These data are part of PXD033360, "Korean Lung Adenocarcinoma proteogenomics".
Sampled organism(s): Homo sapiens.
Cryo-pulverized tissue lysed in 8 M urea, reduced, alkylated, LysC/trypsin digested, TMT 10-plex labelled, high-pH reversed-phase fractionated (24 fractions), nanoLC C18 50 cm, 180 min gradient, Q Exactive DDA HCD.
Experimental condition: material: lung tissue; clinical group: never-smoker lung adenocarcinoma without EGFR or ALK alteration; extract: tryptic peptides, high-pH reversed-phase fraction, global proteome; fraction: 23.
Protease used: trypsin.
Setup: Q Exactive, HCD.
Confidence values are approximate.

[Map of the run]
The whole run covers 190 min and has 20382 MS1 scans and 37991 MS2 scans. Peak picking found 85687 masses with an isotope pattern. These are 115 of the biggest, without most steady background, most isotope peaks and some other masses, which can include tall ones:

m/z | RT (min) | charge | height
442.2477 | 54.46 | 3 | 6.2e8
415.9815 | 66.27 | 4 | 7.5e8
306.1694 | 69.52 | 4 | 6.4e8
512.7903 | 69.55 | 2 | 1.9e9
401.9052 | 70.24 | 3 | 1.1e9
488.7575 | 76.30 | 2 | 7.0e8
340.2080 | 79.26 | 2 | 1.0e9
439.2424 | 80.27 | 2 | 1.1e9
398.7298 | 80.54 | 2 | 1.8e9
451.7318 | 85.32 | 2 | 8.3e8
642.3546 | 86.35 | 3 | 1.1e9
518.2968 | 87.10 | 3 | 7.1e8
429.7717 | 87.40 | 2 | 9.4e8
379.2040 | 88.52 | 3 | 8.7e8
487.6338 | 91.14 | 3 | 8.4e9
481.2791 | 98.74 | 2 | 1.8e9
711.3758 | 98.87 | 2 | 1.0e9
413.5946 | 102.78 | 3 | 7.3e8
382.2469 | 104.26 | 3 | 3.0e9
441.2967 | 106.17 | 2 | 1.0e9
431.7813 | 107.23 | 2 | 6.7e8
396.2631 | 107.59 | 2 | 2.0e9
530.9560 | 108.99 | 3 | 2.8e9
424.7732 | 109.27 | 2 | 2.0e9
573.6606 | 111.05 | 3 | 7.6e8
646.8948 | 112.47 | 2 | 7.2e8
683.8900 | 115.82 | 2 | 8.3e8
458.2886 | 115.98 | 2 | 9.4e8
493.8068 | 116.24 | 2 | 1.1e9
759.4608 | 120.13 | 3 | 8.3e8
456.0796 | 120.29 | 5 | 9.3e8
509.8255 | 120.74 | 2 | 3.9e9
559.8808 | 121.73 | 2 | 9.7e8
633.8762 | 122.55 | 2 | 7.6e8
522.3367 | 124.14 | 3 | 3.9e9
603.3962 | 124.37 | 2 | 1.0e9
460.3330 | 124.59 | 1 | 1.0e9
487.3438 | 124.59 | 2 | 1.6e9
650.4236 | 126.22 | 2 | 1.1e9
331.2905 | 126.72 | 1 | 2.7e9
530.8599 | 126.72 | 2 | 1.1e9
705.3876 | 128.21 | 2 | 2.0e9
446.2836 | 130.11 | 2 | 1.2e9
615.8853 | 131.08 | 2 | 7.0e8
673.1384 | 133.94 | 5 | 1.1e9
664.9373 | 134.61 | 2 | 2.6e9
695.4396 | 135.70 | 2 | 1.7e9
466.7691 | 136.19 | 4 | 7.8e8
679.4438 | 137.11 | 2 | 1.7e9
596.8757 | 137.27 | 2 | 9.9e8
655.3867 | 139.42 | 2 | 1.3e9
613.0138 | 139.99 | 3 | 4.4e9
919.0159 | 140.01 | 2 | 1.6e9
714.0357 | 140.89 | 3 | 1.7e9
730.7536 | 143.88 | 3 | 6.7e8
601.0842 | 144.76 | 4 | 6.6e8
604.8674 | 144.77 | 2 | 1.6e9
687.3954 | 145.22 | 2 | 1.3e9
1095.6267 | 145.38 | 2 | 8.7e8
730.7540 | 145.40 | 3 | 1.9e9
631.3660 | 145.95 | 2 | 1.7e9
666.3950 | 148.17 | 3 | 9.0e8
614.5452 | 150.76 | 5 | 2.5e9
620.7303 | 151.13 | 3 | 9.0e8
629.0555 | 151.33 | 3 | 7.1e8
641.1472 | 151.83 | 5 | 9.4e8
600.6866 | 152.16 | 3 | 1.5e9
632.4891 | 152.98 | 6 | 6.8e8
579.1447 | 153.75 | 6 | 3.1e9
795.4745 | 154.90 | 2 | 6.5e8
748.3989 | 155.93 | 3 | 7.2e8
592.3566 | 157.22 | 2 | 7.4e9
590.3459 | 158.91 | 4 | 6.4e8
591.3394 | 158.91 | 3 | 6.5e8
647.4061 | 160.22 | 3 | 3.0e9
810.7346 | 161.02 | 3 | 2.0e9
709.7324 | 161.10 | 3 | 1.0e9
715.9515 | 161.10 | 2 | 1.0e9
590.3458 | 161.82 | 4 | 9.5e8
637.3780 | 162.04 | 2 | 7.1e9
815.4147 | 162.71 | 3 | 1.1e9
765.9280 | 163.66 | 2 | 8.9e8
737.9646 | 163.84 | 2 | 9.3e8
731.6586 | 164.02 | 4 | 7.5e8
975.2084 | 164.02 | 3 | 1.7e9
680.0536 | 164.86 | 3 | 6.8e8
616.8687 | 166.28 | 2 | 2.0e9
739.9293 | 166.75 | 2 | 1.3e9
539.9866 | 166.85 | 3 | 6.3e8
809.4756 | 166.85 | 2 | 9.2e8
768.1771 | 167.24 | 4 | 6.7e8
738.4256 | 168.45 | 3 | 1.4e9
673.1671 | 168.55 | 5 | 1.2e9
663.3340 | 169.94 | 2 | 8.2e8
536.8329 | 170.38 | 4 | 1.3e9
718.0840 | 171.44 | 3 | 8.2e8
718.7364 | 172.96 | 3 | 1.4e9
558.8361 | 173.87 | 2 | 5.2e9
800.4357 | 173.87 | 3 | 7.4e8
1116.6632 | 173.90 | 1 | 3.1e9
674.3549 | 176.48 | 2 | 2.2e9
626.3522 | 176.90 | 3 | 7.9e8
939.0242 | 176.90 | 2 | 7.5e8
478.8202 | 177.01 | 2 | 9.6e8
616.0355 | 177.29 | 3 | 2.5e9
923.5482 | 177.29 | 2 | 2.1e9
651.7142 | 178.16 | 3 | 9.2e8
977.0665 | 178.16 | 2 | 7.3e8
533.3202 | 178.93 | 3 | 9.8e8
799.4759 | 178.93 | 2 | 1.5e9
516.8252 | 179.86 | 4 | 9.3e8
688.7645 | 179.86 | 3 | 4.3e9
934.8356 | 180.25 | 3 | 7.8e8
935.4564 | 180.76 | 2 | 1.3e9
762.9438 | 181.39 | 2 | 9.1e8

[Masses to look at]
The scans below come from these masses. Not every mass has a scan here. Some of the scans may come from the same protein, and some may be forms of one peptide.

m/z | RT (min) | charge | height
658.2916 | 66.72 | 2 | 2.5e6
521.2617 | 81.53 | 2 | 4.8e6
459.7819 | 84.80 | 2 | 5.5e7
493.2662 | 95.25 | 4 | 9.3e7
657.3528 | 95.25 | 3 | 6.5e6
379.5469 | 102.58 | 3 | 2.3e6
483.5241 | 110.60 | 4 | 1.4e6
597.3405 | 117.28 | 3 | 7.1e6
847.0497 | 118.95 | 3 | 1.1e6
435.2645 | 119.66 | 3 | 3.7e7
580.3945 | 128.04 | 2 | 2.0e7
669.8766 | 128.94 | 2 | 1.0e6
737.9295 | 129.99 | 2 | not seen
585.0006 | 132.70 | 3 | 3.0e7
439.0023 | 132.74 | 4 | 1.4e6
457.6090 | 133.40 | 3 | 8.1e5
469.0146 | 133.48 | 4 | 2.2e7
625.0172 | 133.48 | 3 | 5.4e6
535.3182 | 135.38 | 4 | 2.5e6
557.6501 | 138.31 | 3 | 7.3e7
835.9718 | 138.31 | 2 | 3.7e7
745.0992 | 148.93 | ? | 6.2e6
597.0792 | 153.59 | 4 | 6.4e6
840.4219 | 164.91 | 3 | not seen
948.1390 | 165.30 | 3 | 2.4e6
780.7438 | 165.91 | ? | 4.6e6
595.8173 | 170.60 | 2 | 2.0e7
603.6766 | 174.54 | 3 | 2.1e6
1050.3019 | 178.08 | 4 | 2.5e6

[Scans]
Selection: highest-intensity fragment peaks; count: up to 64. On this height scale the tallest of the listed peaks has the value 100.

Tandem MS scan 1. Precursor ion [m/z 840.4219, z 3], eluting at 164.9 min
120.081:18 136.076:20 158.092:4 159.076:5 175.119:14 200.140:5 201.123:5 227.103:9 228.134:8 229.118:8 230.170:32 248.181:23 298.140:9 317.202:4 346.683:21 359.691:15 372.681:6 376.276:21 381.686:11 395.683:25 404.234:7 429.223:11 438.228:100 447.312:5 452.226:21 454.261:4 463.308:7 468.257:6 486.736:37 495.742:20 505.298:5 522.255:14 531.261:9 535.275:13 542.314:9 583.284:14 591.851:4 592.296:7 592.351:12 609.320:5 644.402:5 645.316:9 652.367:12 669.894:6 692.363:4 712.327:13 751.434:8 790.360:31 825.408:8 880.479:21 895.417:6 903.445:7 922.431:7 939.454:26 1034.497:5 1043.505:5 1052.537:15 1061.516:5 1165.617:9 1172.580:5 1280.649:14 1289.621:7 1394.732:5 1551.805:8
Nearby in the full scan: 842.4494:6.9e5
Assignments:
175.12,y_1
583.28,y_5
712.33,y_6
825.41,y_7
939.45,y_8
1052.54,y_9
1165.62,y_10
1280.65,y_11
1551.81,y_14
317.20,b_1
404.23,b_2
535.28,b_3
592.30,b_4
158.09,y_1-NH3
922.43,y_8-NH3
790.36,b_6-CH4SO
903.45,b_7-CH4SO
1061.52,b_9-CH4SO
1289.62,b_11-CH4SO
120.08,imm. F
230.17,whole tag
Interpretation: [TMT6plex]-SSMGM[Oxidation]DISAIDLINIESFSSR selected as M+1 (99%)
From: Nucleolar protein 56 (NOP56, O00567)

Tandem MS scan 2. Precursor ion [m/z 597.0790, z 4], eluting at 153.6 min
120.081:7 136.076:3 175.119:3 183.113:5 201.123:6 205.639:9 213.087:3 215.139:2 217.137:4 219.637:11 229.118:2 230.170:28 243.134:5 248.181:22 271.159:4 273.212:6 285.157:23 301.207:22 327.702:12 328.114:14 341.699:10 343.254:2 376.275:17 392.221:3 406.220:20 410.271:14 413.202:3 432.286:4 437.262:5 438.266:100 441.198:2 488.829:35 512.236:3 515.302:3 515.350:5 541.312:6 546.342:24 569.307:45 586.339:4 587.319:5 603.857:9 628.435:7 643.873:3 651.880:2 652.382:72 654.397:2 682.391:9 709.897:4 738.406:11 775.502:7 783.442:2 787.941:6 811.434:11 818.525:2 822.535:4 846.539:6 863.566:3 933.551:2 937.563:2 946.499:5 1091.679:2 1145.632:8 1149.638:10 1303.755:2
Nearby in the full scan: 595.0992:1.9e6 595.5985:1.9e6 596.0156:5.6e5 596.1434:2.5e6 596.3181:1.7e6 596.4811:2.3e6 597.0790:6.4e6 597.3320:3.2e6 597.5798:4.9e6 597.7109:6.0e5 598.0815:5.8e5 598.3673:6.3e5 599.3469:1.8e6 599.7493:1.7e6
Assignments:
376.28,y_1
863.57,y_5
432.29,y_5²⁺
488.83,y_6²⁺
1091.68,y_7
546.34,y_7²⁺
603.86,y_8²⁺
1303.76,y_9
652.38,y_9²⁺
709.90,y_10²⁺
738.41,y_11²⁺
787.94,y_12²⁺
301.21,b_1
438.27,b_2
219.64,b_2²⁺
569.31,b_3
285.16,b_3²⁺
682.39,b_4
341.70,b_4²⁺
811.43,b_5
406.22,b_5²⁺
515.35,y_2-NH3
628.44,y_3-NH3
775.50,y_4-NH3
846.54,y_5-NH3
643.87,y_9-NH3²⁺
273.21,a_1
410.27,a_2
541.31,a_3
654.40,a_4
783.44,a_5
201.12,int EV-CO
213.09,int DP
215.14,int LE-CO
229.12,int EV
243.13,int LE
328.11,int DPD
441.20,int PDDL
512.24,int PDDLA
120.08,imm. F
230.17,whole tag
Interpretation: [TMT6plex]-AHMLEVGDPDDLAFLRK[TMT6plex] (99%)
From: Mannosyl-oligosaccharide glucosidase (MOGS, Q13724)

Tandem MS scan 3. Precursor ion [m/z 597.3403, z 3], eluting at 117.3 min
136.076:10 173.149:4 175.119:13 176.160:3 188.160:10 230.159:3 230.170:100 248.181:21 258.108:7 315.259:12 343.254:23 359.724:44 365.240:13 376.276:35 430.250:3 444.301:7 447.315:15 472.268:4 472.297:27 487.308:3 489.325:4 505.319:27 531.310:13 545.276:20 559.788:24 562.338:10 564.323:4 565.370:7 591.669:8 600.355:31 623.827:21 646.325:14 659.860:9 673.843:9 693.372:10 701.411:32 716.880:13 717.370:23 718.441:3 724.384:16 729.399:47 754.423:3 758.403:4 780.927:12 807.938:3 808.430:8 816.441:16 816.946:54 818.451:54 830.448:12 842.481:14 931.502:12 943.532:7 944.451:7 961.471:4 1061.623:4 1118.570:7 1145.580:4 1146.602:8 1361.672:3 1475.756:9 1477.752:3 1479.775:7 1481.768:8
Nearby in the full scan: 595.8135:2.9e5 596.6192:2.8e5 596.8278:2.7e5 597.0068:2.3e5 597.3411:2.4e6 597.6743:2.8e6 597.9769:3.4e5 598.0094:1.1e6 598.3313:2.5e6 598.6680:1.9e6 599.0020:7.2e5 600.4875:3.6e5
Assignments:
376.28,y_1
505.32,y_2
718.44,y_4
359.72,y_4²⁺
1061.62,y_7
531.31,y_7²⁺
659.86,y_9²⁺
724.38,y_10²⁺
343.25,b_1
472.30,b_2
600.36,b_3
729.40,b_4
842.48,b_5
943.53,b_6
487.31,y_2-H2O
701.41,y_4-NH3
931.50,y_6-NH3
315.26,a_1
444.30,a_2
591.67,parent-NH3³⁺
230.17,whole tag
Interpretation: [TMT6plex]-LEQELTEGREK[TMT6plex] (99%)
From: Tripartite motif-containing protein 26 (TRIM26, Q12899)

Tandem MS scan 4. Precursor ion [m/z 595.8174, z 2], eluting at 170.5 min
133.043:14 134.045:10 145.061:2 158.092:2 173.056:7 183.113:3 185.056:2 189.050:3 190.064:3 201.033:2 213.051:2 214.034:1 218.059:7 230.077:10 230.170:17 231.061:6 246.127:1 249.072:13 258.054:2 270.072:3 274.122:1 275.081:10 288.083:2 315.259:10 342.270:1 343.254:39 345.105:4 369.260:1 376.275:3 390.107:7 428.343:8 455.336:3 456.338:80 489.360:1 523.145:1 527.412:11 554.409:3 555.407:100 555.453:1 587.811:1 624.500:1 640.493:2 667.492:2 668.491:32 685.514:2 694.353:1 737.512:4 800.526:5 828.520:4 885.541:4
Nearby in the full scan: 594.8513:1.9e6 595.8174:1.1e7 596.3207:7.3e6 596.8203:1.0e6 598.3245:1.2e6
Assignments:
134.05,y_1
249.07,y_2
523.15,y_5
343.25,b_1
456.34,b_2
555.41,b_3
668.49,b_4
828.52,b_5
885.54,b_6
231.06,y_2-H2O
288.08,y_3-H2O
345.11,y_4-H2O
315.26,a_1
428.34,a_2
527.41,a_3
640.49,a_4
800.53,a_5
145.06,int GD-CO
173.06,int GD
190.06,int C[Carbamidomethyl]G-CO
218.06,int C[Carbamidomethyl]G
230.08,int GGD
246.13,int LC[Carbamidomethyl]-CO
274.12,int LC[Carbamidomethyl]
275.08,int C[Carbamidomethyl]GG
390.11,int C[Carbamidomethyl]GGD
133.04,imm. C(cam)
230.17,whole tag
Interpretation: [TMT6plex]-LLVLC[Carbamidomethyl]GGDD (99%)
From: Annexin A4 (ANXA4, P09525)

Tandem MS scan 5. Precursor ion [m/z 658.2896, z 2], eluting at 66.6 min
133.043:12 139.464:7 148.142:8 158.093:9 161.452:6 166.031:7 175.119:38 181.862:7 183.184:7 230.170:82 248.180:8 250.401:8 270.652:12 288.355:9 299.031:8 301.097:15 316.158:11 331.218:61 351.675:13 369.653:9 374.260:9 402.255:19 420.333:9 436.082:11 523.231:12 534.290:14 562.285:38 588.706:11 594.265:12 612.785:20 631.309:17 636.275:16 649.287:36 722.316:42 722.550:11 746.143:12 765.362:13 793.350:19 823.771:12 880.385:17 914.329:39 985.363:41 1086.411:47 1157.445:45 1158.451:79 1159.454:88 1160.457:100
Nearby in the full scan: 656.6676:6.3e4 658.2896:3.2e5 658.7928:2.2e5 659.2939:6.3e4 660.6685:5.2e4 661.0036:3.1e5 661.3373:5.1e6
Assignments:
175.12,y_1
523.23,y_4
594.27,y_5
914.33,y_7
985.36,y_8
331.22,b_1
402.26,b_2
562.29,b_3
722.32,b_4
793.35,b_5
880.39,b_6
158.09,y_1-NH3
374.26,a_2
534.29,a_3
765.36,a_5
649.29,parent-H2O²⁺
133.04,imm. C(cam)
230.17,whole tag
Interpretation: [TMT6plex]-TAC[Carbamidomethyl]C[Carbamidomethyl]ASC[Carbamidomethyl]TR (99%)
From: Thrombospondin type-1 domain-containing protein 4 (THSD4, Q6ZMP0)

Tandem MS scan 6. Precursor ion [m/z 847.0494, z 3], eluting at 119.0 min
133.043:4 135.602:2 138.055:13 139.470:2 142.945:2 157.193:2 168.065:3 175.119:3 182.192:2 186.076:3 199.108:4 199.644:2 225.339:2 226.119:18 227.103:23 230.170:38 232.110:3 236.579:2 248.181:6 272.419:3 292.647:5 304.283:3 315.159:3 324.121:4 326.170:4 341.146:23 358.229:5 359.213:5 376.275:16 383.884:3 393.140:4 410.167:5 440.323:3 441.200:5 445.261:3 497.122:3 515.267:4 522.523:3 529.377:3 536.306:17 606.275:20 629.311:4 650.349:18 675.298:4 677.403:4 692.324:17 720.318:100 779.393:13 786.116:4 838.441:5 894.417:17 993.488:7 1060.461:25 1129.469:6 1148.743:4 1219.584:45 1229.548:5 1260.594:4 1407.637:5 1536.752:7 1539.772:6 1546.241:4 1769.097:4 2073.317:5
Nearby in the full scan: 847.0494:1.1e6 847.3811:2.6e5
Assignments:
376.28,y_1
536.31,y_2
650.35,y_3
779.39,y_4
894.42,y_5
993.49,y_6
1219.58,y_8
359.21,b_1
606.28,b_3
720.32,b_4
1060.46,b_7
692.32,a_4
199.11,int PE-CO
226.12,int PQ
227.10,int PE
326.17,int VPE
341.15,int PQD
441.20,int PEVD
133.04,imm. C(cam)
230.17,whole tag
Interpretation: [TMT6plex]-ESC[Carbamidomethyl]NPQDC[Carbamidomethyl]VPEVDENC[Carbamidomethyl]K[TMT6plex] selected as M+1 (99%)
From: Thrombospondin type-1 domain-containing protein 4 (THSD4, Q6ZMP0)

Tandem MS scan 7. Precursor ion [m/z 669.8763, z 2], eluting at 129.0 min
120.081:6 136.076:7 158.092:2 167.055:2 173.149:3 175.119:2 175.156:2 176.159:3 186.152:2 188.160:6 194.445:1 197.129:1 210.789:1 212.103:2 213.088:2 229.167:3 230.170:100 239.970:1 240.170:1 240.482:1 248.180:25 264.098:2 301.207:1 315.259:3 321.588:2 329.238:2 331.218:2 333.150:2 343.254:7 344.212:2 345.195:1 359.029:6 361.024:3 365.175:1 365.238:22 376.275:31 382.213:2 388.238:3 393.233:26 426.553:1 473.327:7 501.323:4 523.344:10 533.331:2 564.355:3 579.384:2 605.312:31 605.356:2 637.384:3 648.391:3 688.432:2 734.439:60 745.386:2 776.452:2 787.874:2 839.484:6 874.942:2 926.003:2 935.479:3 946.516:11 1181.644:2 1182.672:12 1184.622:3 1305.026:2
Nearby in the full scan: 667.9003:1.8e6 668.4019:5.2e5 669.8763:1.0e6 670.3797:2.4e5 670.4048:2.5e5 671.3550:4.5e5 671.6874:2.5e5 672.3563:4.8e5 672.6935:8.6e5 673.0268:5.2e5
Assignments:
376.28,y_1
523.34,y_2
637.38,y_3
734.44,y_4
946.52,y_6
393.23,b_1
605.31,b_3
365.24,a_1
212.10,int PN
213.09,int PD
120.08,imm. F
136.08,imm. Y
230.17,whole tag
Interpretation: [TMT6plex]-YPDPNFK[TMT6plex] (90%)
From: DNA damage-binding protein 2 (DDB2, Q92466)
Probable co-eluting peptide: [TMT6plex]-TGLFQTSK[TMT6plex] (2+, m/z 670.40): b_2 388.24, b_3 501.32, y_3 564.36, b_4 648.39, b_5 776.45, y_5 839.48

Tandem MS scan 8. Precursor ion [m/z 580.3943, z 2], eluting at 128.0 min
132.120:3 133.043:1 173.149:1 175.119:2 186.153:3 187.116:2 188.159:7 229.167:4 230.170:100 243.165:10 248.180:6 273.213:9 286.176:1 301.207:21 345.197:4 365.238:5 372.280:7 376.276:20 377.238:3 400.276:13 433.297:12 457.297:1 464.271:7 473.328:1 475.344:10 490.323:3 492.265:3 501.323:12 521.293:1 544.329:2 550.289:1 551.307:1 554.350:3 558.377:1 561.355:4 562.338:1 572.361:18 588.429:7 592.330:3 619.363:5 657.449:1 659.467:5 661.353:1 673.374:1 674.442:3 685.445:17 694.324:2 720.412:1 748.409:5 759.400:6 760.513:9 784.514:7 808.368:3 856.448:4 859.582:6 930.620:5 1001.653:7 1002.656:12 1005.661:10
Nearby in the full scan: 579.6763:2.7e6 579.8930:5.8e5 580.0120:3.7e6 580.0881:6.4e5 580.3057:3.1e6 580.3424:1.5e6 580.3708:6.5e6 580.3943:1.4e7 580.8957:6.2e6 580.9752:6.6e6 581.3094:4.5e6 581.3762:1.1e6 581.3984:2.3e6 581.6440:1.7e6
Assignments:
376.28,y_1
475.34,y_2
588.43,y_3
659.47,y_4
760.51,y_5
859.58,y_6
301.21,b_1
400.28,b_2
501.32,b_3
572.36,b_4
685.45,b_5
784.51,b_6
554.35,b_4-H2O
273.21,a_1
372.28,a_2
473.33,a_3
657.45,a_5
286.18,int TAL
230.17,whole tag
Interpretation: [TMT6plex]-AVTALVK[TMT6plex] (99%)
From: Importin-9 (IPO9, Q96P70)
Probable co-eluting peptide: [TMT6plex]-FLEEHPGGEEVLR (3+, m/z 580.98): y_1 175.12, b_2 490.32, b_3 619.36, b_4 748.41, y_7 759.40, y_8 856.45

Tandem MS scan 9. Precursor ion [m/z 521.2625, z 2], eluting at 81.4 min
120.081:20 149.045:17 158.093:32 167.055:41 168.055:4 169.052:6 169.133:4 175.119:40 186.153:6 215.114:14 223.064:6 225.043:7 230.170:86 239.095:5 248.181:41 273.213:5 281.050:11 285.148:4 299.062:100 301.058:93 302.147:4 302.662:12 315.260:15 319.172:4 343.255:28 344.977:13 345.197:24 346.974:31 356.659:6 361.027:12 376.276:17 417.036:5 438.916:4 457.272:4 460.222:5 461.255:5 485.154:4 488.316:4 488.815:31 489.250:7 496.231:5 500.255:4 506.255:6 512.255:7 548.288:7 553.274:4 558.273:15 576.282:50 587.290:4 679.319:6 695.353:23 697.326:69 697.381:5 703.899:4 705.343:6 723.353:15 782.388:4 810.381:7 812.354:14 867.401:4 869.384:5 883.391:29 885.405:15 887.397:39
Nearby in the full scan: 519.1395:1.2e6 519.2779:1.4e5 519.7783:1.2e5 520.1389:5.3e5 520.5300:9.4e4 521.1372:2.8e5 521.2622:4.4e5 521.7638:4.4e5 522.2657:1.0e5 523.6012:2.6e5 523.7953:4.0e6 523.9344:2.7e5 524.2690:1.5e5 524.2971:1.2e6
Assignments:
175.12,y_1
319.17,y_3
553.27,y_5
697.33,y_7
345.20,b_1
489.25,b_3
576.28,b_4
723.35,b_5
810.38,b_6
867.40,b_7
158.09,y_1-NH3
215.11,y_2-NH3
302.15,y_3-NH3
679.32,y_7-H2O
558.27,b_4-H2O
705.34,b_5-H2O
461.26,a_3
548.29,a_4
695.35,a_5
782.39,a_6
512.26,parent-H2O²⁺
120.08,imm. F
230.17,whole tag
Interpretation: [TMT6plex]-DGSSFSGR (99%)
From: Adipocyte plasma membrane-associated protein (APMAP, Q9HDC9)

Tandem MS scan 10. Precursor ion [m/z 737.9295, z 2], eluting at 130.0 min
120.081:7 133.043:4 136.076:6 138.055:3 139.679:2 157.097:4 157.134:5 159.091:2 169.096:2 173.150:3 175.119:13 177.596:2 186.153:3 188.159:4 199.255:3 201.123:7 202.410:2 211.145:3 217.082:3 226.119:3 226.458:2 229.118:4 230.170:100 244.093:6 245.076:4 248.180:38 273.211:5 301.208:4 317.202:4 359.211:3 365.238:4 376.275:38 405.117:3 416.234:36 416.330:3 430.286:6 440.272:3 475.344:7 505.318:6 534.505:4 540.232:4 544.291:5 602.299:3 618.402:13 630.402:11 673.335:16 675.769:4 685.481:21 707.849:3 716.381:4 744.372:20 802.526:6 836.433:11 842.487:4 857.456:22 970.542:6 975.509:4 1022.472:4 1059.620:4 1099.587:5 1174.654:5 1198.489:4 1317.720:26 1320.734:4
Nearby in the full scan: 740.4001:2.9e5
Assignments:
376.28,y_1
505.32,y_2
618.40,y_3
802.53,y_5
1059.62,y_7
1174.65,y_8
301.21,b_1
416.23,b_2
544.29,b_3
673.34,b_4
744.37,b_5
857.46,b_6
970.54,b_7
1099.59,b_8
273.21,a_1
716.38,a_5
230.17,whole tag
Interpretation: [TMT6plex]-ADQEALLEK[TMT6plex] (99%)
From: Equilibrative nucleoside transporter 3 (SLC29A3, Q9BZD2)

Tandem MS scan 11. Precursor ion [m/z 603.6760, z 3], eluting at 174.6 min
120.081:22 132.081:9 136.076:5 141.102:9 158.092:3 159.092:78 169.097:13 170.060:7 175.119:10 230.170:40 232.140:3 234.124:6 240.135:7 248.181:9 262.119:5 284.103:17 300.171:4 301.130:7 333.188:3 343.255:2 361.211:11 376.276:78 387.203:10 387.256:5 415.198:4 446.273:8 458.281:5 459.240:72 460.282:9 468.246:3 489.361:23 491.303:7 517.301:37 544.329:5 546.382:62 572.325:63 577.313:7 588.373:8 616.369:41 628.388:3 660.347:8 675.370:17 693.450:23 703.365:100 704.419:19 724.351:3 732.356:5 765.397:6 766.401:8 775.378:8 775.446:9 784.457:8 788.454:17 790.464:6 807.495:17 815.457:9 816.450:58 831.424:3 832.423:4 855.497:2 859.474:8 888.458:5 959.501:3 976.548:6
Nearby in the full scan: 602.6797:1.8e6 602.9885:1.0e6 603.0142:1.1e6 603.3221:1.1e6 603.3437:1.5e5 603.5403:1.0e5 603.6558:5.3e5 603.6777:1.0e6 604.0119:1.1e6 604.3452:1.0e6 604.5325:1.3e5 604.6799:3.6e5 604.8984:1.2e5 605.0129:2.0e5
Assignments:
376.28,y_1
489.36,y_2
546.38,y_3
693.45,y_4
807.50,y_5
459.24,b_3
572.33,b_4
703.37,b_5
816.45,b_6
790.46,y_5-NH3
976.55,y_6-NH3
544.33,a_4
675.37,a_5
788.45,a_6
234.12,int NF-CO
262.12,int NF
300.17,int LW
301.13,int WN
120.08,imm. F
159.09,imm. W
230.17,whole tag
Interpretation: [TMT6plex]-GGDIMLWNFGIK[TMT6plex] (99%)
From: DNA damage-binding protein 2 (DDB2, Q92466)

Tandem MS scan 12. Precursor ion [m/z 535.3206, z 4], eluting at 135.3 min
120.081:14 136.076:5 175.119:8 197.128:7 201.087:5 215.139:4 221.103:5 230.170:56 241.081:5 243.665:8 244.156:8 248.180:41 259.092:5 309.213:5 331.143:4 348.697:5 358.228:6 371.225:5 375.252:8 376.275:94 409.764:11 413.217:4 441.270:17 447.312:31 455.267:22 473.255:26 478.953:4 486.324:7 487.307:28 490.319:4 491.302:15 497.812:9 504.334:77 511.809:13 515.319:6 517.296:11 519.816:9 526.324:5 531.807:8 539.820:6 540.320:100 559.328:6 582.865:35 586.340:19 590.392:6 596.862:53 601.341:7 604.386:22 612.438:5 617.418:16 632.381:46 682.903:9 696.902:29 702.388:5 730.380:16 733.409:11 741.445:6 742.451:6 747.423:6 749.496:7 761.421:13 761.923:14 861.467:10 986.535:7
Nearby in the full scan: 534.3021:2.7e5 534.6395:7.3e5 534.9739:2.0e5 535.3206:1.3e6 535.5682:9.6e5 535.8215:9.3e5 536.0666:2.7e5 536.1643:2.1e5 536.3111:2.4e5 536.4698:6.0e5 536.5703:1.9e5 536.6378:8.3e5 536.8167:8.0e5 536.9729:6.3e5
Assignments:
376.28,y_1
504.33,y_2
617.42,y_3
309.21,y_3²⁺
612.44,b_3
749.50,b_4
375.25,b_4²⁺
455.27,b_5²⁺
511.81,b_6²⁺
540.32,b_7²⁺
596.86,b_8²⁺
632.38,b_9²⁺
696.90,b_10²⁺
761.42,b_11²⁺
486.32,y_2-H2O
487.31,y_2-NH3
244.16,y_2-NH3²⁺
531.81,b_7-NH3²⁺
201.09,int AE
241.08,int EE-H2O
259.09,int EE
331.14,int C[Carbamidomethyl]LG
230.17,whole tag
761.92,b_11²⁺ M+1
Interpretation: [TMT6plex]-RILHC[Carbamidomethyl]LGLAEEIQK[TMT6plex] (99%)
From: Biliverdin reductase A (BLVRA, P53004)

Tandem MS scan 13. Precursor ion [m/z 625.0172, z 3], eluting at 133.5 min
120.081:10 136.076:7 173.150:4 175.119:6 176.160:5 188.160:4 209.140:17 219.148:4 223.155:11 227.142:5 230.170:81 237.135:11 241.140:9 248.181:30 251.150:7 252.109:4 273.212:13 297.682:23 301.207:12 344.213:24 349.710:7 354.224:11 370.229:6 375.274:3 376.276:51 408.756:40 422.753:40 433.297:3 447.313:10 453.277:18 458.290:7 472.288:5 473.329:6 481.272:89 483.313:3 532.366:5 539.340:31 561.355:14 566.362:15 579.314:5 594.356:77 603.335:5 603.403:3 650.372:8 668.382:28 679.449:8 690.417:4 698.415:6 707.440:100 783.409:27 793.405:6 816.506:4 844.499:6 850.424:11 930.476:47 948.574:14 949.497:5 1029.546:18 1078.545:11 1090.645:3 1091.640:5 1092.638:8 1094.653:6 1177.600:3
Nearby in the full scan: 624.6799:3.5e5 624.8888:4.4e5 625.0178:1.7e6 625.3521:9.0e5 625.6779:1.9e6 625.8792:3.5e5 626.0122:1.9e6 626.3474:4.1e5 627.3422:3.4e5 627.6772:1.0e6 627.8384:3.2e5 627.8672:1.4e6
Assignments:
376.28,y_1
539.34,y_2
668.38,y_3
783.41,y_4
930.48,y_5
1029.55,y_6
344.21,b_1
481.27,b_2
241.14,b_2²⁺
594.36,b_3
297.68,b_3²⁺
707.44,b_4
354.22,b_4²⁺
844.50,b_5
422.75,b_5²⁺
472.29,b_6²⁺
1090.65,b_7
603.34,b_8²⁺
650.37,y_3-H2O
690.42,b_4-NH3
453.28,a_2
566.36,a_3
679.45,a_4
816.51,a_5
209.14,int HV-CO
223.16,int HL-CO
237.14,int HV
251.15,int HL
120.08,imm. F
136.08,imm. Y
230.17,whole tag
Interpretation: [TMT6plex]-NHLLHVFDEYK[TMT6plex] (99%)
From: Annexin A4 (ANXA4, P09525)

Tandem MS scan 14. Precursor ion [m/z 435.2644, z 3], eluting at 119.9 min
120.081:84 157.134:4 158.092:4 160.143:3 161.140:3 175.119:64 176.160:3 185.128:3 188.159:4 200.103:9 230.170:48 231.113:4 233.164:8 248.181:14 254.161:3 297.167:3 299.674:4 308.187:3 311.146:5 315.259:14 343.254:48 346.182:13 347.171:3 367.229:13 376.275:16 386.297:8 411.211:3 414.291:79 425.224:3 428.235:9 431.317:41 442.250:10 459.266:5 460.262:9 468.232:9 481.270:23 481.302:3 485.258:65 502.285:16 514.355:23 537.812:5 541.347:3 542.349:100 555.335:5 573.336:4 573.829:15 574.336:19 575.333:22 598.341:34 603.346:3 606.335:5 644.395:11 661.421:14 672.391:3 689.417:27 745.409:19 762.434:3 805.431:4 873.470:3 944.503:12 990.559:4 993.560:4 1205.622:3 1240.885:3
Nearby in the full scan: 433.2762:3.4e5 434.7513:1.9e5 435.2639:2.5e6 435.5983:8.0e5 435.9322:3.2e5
Assignments:
175.12,y_1
502.29,y_4
308.19,y_5²⁺
762.43,y_6
481.27,y_8²⁺
343.25,b_1
414.29,b_2
542.35,b_3
689.42,b_4
158.09,y_1-NH3
428.24,y_3-NH3
485.26,y_4-NH3
598.34,y_5-NH3
299.67,y_5-NH3²⁺
745.41,y_6-NH3
873.47,y_7-NH3
944.50,y_8-NH3
672.39,b_4-NH3
315.26,a_1
386.30,a_2
514.36,a_3
661.42,a_4
200.10,int AQ
347.17,int AQF
120.08,imm. F
230.17,whole tag
Interpretation: [TMT6plex]-LAQFIGNRR (99%)
From: Nucleolar protein 56 (NOP56, O00567)

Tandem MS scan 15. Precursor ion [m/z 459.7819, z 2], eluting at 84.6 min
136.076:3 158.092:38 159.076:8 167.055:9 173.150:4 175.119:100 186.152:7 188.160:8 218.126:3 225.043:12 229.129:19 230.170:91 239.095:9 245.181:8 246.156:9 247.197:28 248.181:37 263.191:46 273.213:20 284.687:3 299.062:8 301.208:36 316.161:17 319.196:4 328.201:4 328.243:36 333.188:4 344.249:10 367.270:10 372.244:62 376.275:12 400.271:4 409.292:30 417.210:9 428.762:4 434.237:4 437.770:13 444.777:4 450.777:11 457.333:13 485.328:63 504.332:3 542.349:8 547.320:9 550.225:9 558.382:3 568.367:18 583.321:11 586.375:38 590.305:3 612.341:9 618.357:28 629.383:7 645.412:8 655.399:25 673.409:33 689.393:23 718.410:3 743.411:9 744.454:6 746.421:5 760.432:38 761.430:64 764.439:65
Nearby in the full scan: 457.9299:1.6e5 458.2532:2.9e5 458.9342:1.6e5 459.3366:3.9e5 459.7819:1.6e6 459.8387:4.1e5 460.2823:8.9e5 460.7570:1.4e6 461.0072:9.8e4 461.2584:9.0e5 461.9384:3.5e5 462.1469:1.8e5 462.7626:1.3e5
Assignments:
175.12,y_1
246.16,y_2
333.19,y_3
434.24,y_4
547.32,y_5
618.36,y_6
301.21,b_1
372.24,b_2
485.33,b_3
586.38,b_4
673.41,b_5
158.09,y_1-NH3
229.13,y_2-NH3
316.16,y_3-NH3
417.21,y_4-NH3
568.37,b_4-H2O
655.40,b_5-H2O
273.21,a_1
344.25,a_2
457.33,a_3
558.38,a_4
645.41,a_5
450.78,parent-H2O²⁺
159.08,int SA
230.17,whole tag
Interpretation: [TMT6plex]-AALTSAR (99%)
From: 26S proteasome non-ATPase regulatory subunit 11 (PSMD11, O00231)

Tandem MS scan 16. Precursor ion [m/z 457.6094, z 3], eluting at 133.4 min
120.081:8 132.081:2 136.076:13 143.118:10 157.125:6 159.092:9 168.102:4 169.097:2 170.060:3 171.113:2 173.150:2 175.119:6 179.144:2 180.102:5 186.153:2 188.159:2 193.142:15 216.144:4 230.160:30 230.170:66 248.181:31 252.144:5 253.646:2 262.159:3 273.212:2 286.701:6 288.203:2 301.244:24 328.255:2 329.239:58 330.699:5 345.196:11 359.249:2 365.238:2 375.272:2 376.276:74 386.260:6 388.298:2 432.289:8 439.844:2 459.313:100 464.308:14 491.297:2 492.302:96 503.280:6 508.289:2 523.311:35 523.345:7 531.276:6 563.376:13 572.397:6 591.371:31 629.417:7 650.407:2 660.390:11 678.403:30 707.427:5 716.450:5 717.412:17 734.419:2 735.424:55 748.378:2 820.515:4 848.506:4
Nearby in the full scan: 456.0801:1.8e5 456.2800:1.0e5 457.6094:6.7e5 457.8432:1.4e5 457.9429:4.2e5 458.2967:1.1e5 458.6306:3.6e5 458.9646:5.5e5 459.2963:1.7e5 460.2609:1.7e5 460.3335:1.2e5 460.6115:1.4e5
Assignments:
376.28,y_1
523.31,y_2
262.16,y_2²⁺
329.24,b_1
492.30,b_2
591.37,b_3
678.40,b_4
735.42,b_5
848.51,b_6
359.25,y_1-NH3
459.31,y_2-CH4SO
230.16,y_2-CH4SO²⁺
253.65,y_2-NH3²⁺
572.40,y_3-CH4SO
629.42,y_4-CH4SO
716.45,y_5-CH4SO
660.39,b_4-H2O
717.41,b_5-H2O
301.24,a_1
464.31,a_2
563.38,a_3
650.41,a_4
707.43,a_5
820.52,a_6
143.12,int GL-CO
171.11,int GL
136.08,imm. Y
230.17,whole tag
Interpretation: [TMT6plex]-VYVSGLM[Oxidation]K[TMT6plex] (99%)
From: Adipocyte plasma membrane-associated protein (APMAP, Q9HDC9)

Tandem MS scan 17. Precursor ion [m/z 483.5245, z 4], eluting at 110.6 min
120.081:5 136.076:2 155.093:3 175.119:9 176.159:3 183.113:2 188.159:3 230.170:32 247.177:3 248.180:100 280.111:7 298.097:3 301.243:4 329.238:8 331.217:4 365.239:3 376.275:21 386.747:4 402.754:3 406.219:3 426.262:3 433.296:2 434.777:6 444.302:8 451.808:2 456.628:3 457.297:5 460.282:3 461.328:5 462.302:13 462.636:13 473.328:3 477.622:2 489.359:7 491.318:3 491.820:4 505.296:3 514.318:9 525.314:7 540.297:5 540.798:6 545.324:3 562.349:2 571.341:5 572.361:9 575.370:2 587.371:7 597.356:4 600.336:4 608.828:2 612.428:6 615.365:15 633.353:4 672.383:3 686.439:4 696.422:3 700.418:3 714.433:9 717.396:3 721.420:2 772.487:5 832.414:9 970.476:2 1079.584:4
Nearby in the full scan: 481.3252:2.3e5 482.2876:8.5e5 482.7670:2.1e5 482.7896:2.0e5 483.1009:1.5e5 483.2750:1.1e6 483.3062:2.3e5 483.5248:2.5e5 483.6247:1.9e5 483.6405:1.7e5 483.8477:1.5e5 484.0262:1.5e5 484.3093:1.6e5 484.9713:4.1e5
Assignments: none made
Interpretation: unidentified

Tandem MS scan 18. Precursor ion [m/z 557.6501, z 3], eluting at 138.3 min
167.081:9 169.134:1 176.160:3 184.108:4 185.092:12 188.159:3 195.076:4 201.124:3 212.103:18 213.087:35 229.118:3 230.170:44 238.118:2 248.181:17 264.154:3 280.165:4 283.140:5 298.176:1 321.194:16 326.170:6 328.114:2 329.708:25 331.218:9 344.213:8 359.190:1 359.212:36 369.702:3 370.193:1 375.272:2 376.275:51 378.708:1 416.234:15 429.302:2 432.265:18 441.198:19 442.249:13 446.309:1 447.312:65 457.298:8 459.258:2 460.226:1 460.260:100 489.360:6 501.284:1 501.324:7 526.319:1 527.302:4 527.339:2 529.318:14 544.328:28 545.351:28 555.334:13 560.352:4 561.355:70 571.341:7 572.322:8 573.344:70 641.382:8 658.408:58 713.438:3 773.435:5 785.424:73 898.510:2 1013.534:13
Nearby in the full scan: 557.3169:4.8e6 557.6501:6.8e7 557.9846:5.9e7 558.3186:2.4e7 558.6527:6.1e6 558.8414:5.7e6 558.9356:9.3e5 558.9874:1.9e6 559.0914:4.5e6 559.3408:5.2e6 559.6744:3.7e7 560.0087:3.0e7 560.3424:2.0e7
Assignments:
376.28,y_1
447.31,y_2
561.36,y_3
658.41,y_4
329.71,y_4²⁺
773.44,y_5
359.21,b_1
460.26,b_2
573.34,b_3
785.42,b_5
898.51,b_6
1013.53,b_7
429.30,y_2-H2O
544.33,y_3-NH3
641.38,y_4-NH3
321.19,y_4-NH3²⁺
378.71,y_5-NH3²⁺
442.25,b_2-H2O
555.33,b_3-H2O
331.22,a_1
432.27,a_2
545.35,a_3
184.11,int PN-CO
185.09,int PD-CO
201.12,int DI-CO
212.10,int PN
213.09,int PD
229.12,int DI
283.14,int PNA
326.17,int IPD
441.20,int PDID
230.17,whole tag
Interpretation: [TMT6plex]-ETIPDIDPNAK[TMT6plex] (99%)
From: Coatomer subunit alpha (COPA, P53621)

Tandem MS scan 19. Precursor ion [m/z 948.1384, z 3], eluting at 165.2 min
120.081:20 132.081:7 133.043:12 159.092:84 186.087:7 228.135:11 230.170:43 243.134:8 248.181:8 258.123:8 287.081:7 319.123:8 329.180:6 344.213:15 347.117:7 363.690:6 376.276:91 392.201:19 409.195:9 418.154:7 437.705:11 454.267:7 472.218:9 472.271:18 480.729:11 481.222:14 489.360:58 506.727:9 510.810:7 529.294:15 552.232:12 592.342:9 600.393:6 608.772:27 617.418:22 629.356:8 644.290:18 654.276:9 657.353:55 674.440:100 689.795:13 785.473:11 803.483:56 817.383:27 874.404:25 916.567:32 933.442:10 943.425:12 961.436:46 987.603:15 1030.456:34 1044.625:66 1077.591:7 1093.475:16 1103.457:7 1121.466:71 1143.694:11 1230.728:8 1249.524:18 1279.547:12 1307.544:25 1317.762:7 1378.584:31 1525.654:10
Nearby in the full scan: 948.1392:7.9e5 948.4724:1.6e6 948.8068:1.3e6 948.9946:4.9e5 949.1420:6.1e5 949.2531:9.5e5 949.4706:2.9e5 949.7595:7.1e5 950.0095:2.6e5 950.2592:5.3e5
Assignments:
376.28,y_1
489.36,y_2
617.42,y_3
674.44,y_4
803.48,y_5
916.57,y_6
987.60,y_7
1044.63,y_8
1143.69,y_9
1230.73,y_10
1317.76,y_11
344.21,b_1
472.27,b_2
529.29,b_3
657.35,b_4
817.38,b_5
874.40,b_6
961.44,b_7
1121.47,b_8
1307.54,b_9
1378.58,b_10
1525.65,b_11
600.39,y_3-NH3
785.47,y_5-H2O
943.43,b_7-H2O
1103.46,b_8-H2O
629.36,a_4
933.44,a_7
1093.48,a_8
1279.55,a_9
186.09,int QG
228.14,int VGA
243.13,int LE
258.12,int WA
319.12,int C[Carbamidomethyl]W-CO
347.12,int C[Carbamidomethyl]W
418.15,int C[Carbamidomethyl]WA
120.08,imm. F
133.04,imm. C(cam)
159.09,imm. W
230.17,whole tag
Interpretation: [TMT6plex]-NQGQC[Carbamidomethyl]GSC[Carbamidomethyl]WAFSSVGALEGQLK[TMT6plex] (99%)
From: Cathepsin K (CTSK, P43235)

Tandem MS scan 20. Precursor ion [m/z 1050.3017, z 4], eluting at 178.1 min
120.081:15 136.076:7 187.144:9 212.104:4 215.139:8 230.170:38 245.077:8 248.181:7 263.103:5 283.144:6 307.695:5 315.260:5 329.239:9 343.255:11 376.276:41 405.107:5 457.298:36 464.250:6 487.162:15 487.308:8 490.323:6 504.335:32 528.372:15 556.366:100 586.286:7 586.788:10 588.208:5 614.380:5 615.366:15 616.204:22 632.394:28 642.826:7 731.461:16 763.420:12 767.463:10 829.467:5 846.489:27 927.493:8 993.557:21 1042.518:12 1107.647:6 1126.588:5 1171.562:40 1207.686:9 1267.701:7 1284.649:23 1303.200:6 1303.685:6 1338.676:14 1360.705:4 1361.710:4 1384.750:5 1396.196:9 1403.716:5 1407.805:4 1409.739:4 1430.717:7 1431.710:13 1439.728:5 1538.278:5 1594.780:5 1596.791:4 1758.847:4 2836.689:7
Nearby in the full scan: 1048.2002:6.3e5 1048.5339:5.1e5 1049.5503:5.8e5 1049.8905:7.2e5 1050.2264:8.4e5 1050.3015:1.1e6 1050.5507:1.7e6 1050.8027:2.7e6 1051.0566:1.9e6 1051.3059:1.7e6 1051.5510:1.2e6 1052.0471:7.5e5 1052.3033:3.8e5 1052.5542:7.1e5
Assignments:
376.28,y_1
504.34,y_2
632.39,y_3
731.46,y_4
846.49,y_5
993.56,y_6
1207.69,y_8
1407.81,y_10
329.24,b_1
457.30,b_2
556.37,b_3
767.46,b_5
927.49,b_6
1042.52,b_7
1171.56,b_8
1284.65,b_9
1431.71,b_10
1594.78,b_11
1338.68,b_22²⁺
1396.20,b_23²⁺
1439.73,b_24²⁺
487.31,y_2-NH3
614.38,y_3-H2O
615.37,y_3-NH3
829.47,y_5-NH3
1430.72,b_24-H2O²⁺
1538.28,b_26-NH3²⁺
528.37,a_3
1403.72,a_10
187.14,int IT-CO
212.10,int PN
215.14,int IT
245.08,int DE
263.10,int FD
405.11,int C[Carbamidomethyl]DE
487.16,int PNC[Carbamidomethyl]D
616.20,int PNC[Carbamidomethyl]DE
120.08,imm. F
136.08,imm. Y
230.17,whole tag
Interpretation: [TMT6plex]-VQVPNC[Carbamidomethyl]DEIFYAGTGNLLLRDADSITLFDVQQK[TMT6plex] (99%)
From: Coatomer subunit alpha (COPA, P53621)

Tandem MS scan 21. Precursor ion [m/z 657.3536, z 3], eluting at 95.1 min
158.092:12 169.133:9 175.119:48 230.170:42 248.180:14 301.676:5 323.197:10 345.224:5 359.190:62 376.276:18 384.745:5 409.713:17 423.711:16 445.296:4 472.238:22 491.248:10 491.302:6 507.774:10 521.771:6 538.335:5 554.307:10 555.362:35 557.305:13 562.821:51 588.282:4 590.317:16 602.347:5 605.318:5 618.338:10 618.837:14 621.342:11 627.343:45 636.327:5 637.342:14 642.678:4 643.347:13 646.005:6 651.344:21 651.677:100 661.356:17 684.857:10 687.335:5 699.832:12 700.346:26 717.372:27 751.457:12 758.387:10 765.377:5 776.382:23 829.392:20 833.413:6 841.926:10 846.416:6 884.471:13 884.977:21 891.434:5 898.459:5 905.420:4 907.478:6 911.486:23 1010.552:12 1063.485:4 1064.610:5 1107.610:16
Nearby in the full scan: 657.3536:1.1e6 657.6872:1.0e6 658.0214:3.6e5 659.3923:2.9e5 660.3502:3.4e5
Assignments:
175.12,y_1
345.22,y_3
555.36,y_5
384.75,y_7²⁺
562.82,y_10²⁺
627.34,y_11²⁺
684.86,y_12²⁺
602.35,b_3
301.68,b_3²⁺
717.37,b_4
359.19,b_4²⁺
846.42,b_5
423.71,b_5²⁺
472.24,b_6²⁺
521.77,b_7²⁺
841.93,b_13²⁺
158.09,y_1-NH3
538.34,y_5-NH3
751.46,y_7-NH3
911.49,y_8-NH3
1010.55,y_9-NH3
1107.61,y_10-NH3
554.31,y_10-NH3²⁺
618.34,y_11-H2O²⁺
700.35,b_4-NH3
829.39,b_5-NH3
699.83,b_10-NH3²⁺
833.41,b_13-NH3²⁺
651.34,parent-H2O³⁺
651.68,parent-NH3³⁺
230.17,whole tag
618.84,y_11-H2O²⁺ M+1
Interpretation: [TMT6plex]-TRDDEPVC[Carbamidomethyl]GRPLGIR (99%)
From: Adipocyte plasma membrane-associated protein (APMAP, Q9HDC9)

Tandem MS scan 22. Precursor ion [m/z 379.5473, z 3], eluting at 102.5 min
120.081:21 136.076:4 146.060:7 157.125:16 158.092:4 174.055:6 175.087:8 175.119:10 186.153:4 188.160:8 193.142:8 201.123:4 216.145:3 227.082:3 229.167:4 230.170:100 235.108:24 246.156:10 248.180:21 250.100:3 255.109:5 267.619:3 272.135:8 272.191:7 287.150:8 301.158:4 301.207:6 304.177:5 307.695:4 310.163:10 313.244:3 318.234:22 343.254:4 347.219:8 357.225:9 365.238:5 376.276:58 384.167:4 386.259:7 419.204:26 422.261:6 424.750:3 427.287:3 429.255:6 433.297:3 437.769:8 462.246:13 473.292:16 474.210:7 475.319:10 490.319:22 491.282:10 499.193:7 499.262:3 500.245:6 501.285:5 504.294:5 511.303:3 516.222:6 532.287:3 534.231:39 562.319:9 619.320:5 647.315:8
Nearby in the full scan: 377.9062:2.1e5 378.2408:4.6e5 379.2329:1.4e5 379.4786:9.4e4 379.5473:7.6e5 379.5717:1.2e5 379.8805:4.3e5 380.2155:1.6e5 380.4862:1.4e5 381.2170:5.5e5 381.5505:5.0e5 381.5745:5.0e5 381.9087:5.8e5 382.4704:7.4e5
Assignments:
376.28,y_1
490.32,y_2
437.77,y_5²⁺
511.30,y_6²⁺
419.20,b_3
534.23,b_4
267.62,b_4²⁺
647.32,b_5
473.29,y_2-NH3
429.26,y_5-NH3²⁺
516.22,b_4-H2O
235.11,a_2
619.32,a_5
499.26,int RDLN
532.29,int FRDL
120.08,imm. F
230.17,whole tag
Interpretation: DFRDLNK[TMT6plex] (99%)
From: Reticulocalbin-3 (RCN3, Q96D15)

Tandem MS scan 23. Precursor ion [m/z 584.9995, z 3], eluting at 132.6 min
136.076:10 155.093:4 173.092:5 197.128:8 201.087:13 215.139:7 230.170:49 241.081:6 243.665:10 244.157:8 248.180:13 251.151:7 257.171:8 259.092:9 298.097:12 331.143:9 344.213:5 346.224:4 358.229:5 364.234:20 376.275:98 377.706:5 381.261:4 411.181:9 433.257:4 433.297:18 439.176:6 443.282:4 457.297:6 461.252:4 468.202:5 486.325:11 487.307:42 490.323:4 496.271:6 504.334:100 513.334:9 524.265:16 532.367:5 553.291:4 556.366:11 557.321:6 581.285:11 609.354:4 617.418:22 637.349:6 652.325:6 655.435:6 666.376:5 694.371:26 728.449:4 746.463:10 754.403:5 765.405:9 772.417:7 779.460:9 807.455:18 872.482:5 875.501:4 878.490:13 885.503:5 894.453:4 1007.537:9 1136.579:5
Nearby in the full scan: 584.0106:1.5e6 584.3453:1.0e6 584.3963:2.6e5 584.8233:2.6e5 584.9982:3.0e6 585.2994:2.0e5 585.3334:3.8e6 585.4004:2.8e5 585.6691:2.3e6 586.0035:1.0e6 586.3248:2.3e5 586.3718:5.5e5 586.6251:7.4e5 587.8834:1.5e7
Against scan 12, the neutral mass is about 385.28 Da lighter. Recurring here: scan 12's y_1, y_2 and y_3.
Assignments:
376.28,y_1
504.33,y_2
617.42,y_3
746.46,y_4
875.50,y_5
364.23,b_3
524.27,b_4
637.35,b_5
694.37,b_6
807.46,b_7
878.49,b_8
1007.54,b_9
1136.58,b_10
486.33,y_2-H2O
487.31,y_2-NH3
244.16,y_2-NH3²⁺
728.45,y_4-H2O
346.22,b_3-H2O
496.27,a_4
609.35,a_5
666.38,a_6
779.46,a_7
173.09,int AE-CO
201.09,int AE
241.08,int EE-H2O
251.15,int LH
259.09,int EE
298.10,int HC[Carbamidomethyl]
331.14,int C[Carbamidomethyl]LG
411.18,int LHC[Carbamidomethyl]
468.20,int HC[Carbamidomethyl]LG
230.17,whole tag
Interpretation: ILHC[Carbamidomethyl]LGLAEEIQK[TMT6plex] (99%)
From: Biliverdin reductase A (BLVRA, P53004)

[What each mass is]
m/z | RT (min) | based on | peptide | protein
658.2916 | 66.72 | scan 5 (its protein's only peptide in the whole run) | [TMT6plex]-TAC[Carbamidomethyl]C[Carbamidomethyl]ASC[Carbamidomethyl]TR | THSD4 (rests on one peptide)
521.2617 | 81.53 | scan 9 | [TMT6plex]-DGSSFSGR | APMAP
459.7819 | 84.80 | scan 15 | [TMT6plex]-AALTSAR | PSMD11
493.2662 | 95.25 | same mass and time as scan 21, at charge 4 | [TMT6plex]-TRDDEPVC[Carbamidomethyl]GRPLGIR | APMAP
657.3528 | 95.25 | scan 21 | [TMT6plex]-TRDDEPVC[Carbamidomethyl]GRPLGIR | APMAP
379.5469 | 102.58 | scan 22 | DFRDLNK[TMT6plex] | RCN3
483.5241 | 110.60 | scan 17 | unknown | -
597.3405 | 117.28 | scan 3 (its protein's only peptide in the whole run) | [TMT6plex]-LEQELTEGREK[TMT6plex] | TRIM26 (rests on one peptide)
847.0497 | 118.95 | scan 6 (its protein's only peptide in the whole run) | [TMT6plex]-ESC[Carbamidomethyl]NPQDC[Carbamidomethyl]VPEVDENC[Carbamidomethyl]K[TMT6plex] selected as M+1 | THSD4 (rests on one peptide)
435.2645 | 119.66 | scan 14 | [TMT6plex]-LAQFIGNRR | NOP56
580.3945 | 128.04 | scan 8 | [TMT6plex]-AVTALVK[TMT6plex] | IPO9
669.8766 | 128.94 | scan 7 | [TMT6plex]-YPDPNFK[TMT6plex] | DDB2
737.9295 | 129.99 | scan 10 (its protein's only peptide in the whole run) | [TMT6plex]-ADQEALLEK[TMT6plex] | SLC29A3 (rests on one peptide)
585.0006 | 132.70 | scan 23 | ILHC[Carbamidomethyl]LGLAEEIQK[TMT6plex] | BLVRA
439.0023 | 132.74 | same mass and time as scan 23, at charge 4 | ILHC[Carbamidomethyl]LGLAEEIQK[TMT6plex] | BLVRA
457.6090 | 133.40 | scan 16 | [TMT6plex]-VYVSGLM[Oxidation]K[TMT6plex] | APMAP
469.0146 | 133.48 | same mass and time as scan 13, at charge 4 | [TMT6plex]-NHLLHVFDEYK[TMT6plex] | ANXA4
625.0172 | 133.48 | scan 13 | [TMT6plex]-NHLLHVFDEYK[TMT6plex] | ANXA4
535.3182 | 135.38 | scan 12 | [TMT6plex]-RILHC[Carbamidomethyl]LGLAEEIQK[TMT6plex] | BLVRA
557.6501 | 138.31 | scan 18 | [TMT6plex]-ETIPDIDPNAK[TMT6plex] | COPA
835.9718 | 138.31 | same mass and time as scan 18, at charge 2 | [TMT6plex]-ETIPDIDPNAK[TMT6plex] | COPA
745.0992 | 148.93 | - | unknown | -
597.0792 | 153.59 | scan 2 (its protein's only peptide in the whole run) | [TMT6plex]-AHMLEVGDPDDLAFLRK[TMT6plex] | MOGS (rests on one peptide)
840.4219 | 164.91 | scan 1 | [TMT6plex]-SSMGM[Oxidation]DISAIDLINIESFSSR selected as M+1 | NOP56
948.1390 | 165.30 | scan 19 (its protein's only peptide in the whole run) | [TMT6plex]-NQGQC[Carbamidomethyl]GSC[Carbamidomethyl]WAFSSVGALEGQLK[TMT6plex] | CTSK (rests on one peptide)
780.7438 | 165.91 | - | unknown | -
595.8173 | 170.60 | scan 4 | [TMT6plex]-LLVLC[Carbamidomethyl]GGDD | ANXA4
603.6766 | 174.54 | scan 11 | [TMT6plex]-GGDIMLWNFGIK[TMT6plex] | DDB2
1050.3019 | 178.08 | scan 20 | [TMT6plex]-VQVPNC[Carbamidomethyl]DEIFYAGTGNLLLRDADSITLFDVQQK[TMT6plex] | COPA

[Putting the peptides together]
- Scans 1 and 14: 2 peptides of Nucleolar protein 56 (NOP56, O00567). These scans cover residues 213-221 and 250-270 of its 594 residues.
- Scans 4 and 13: 2 peptides of Annexin A4 (ANXA4, P09525). These scans cover residues 203-213 and 311-319 of its 319 residues.
- Scans 5 and 6: 2 peptides of Thrombospondin type-1 domain-containing protein 4 (THSD4, Q6ZMP0). These scans cover residues 960-976 and 998-1006 of its 1018 residues.
- Scans 7 and 11: 2 peptides of DNA damage-binding protein 2 (DDB2, Q92466). These scans cover residues 133-144 and 356-362 of its 427 residues.
- Scans 9, 16 and 21: 3 peptides of Adipocyte plasma membrane-associated protein (APMAP, Q9HDC9). These scans cover residues 30-37, 142-156 and 284-291 of its 416 residues.
- Scans 12 and 23: 2 peptides of Biliverdin reductase A (BLVRA, P53004). These scans cover residues 277-290 of its 296 residues.
- Scans 18 and 20: 2 peptides of Coatomer subunit alpha (COPA, P53621). These scans cover residues 448-480 and 783-793 of its 1224 residues.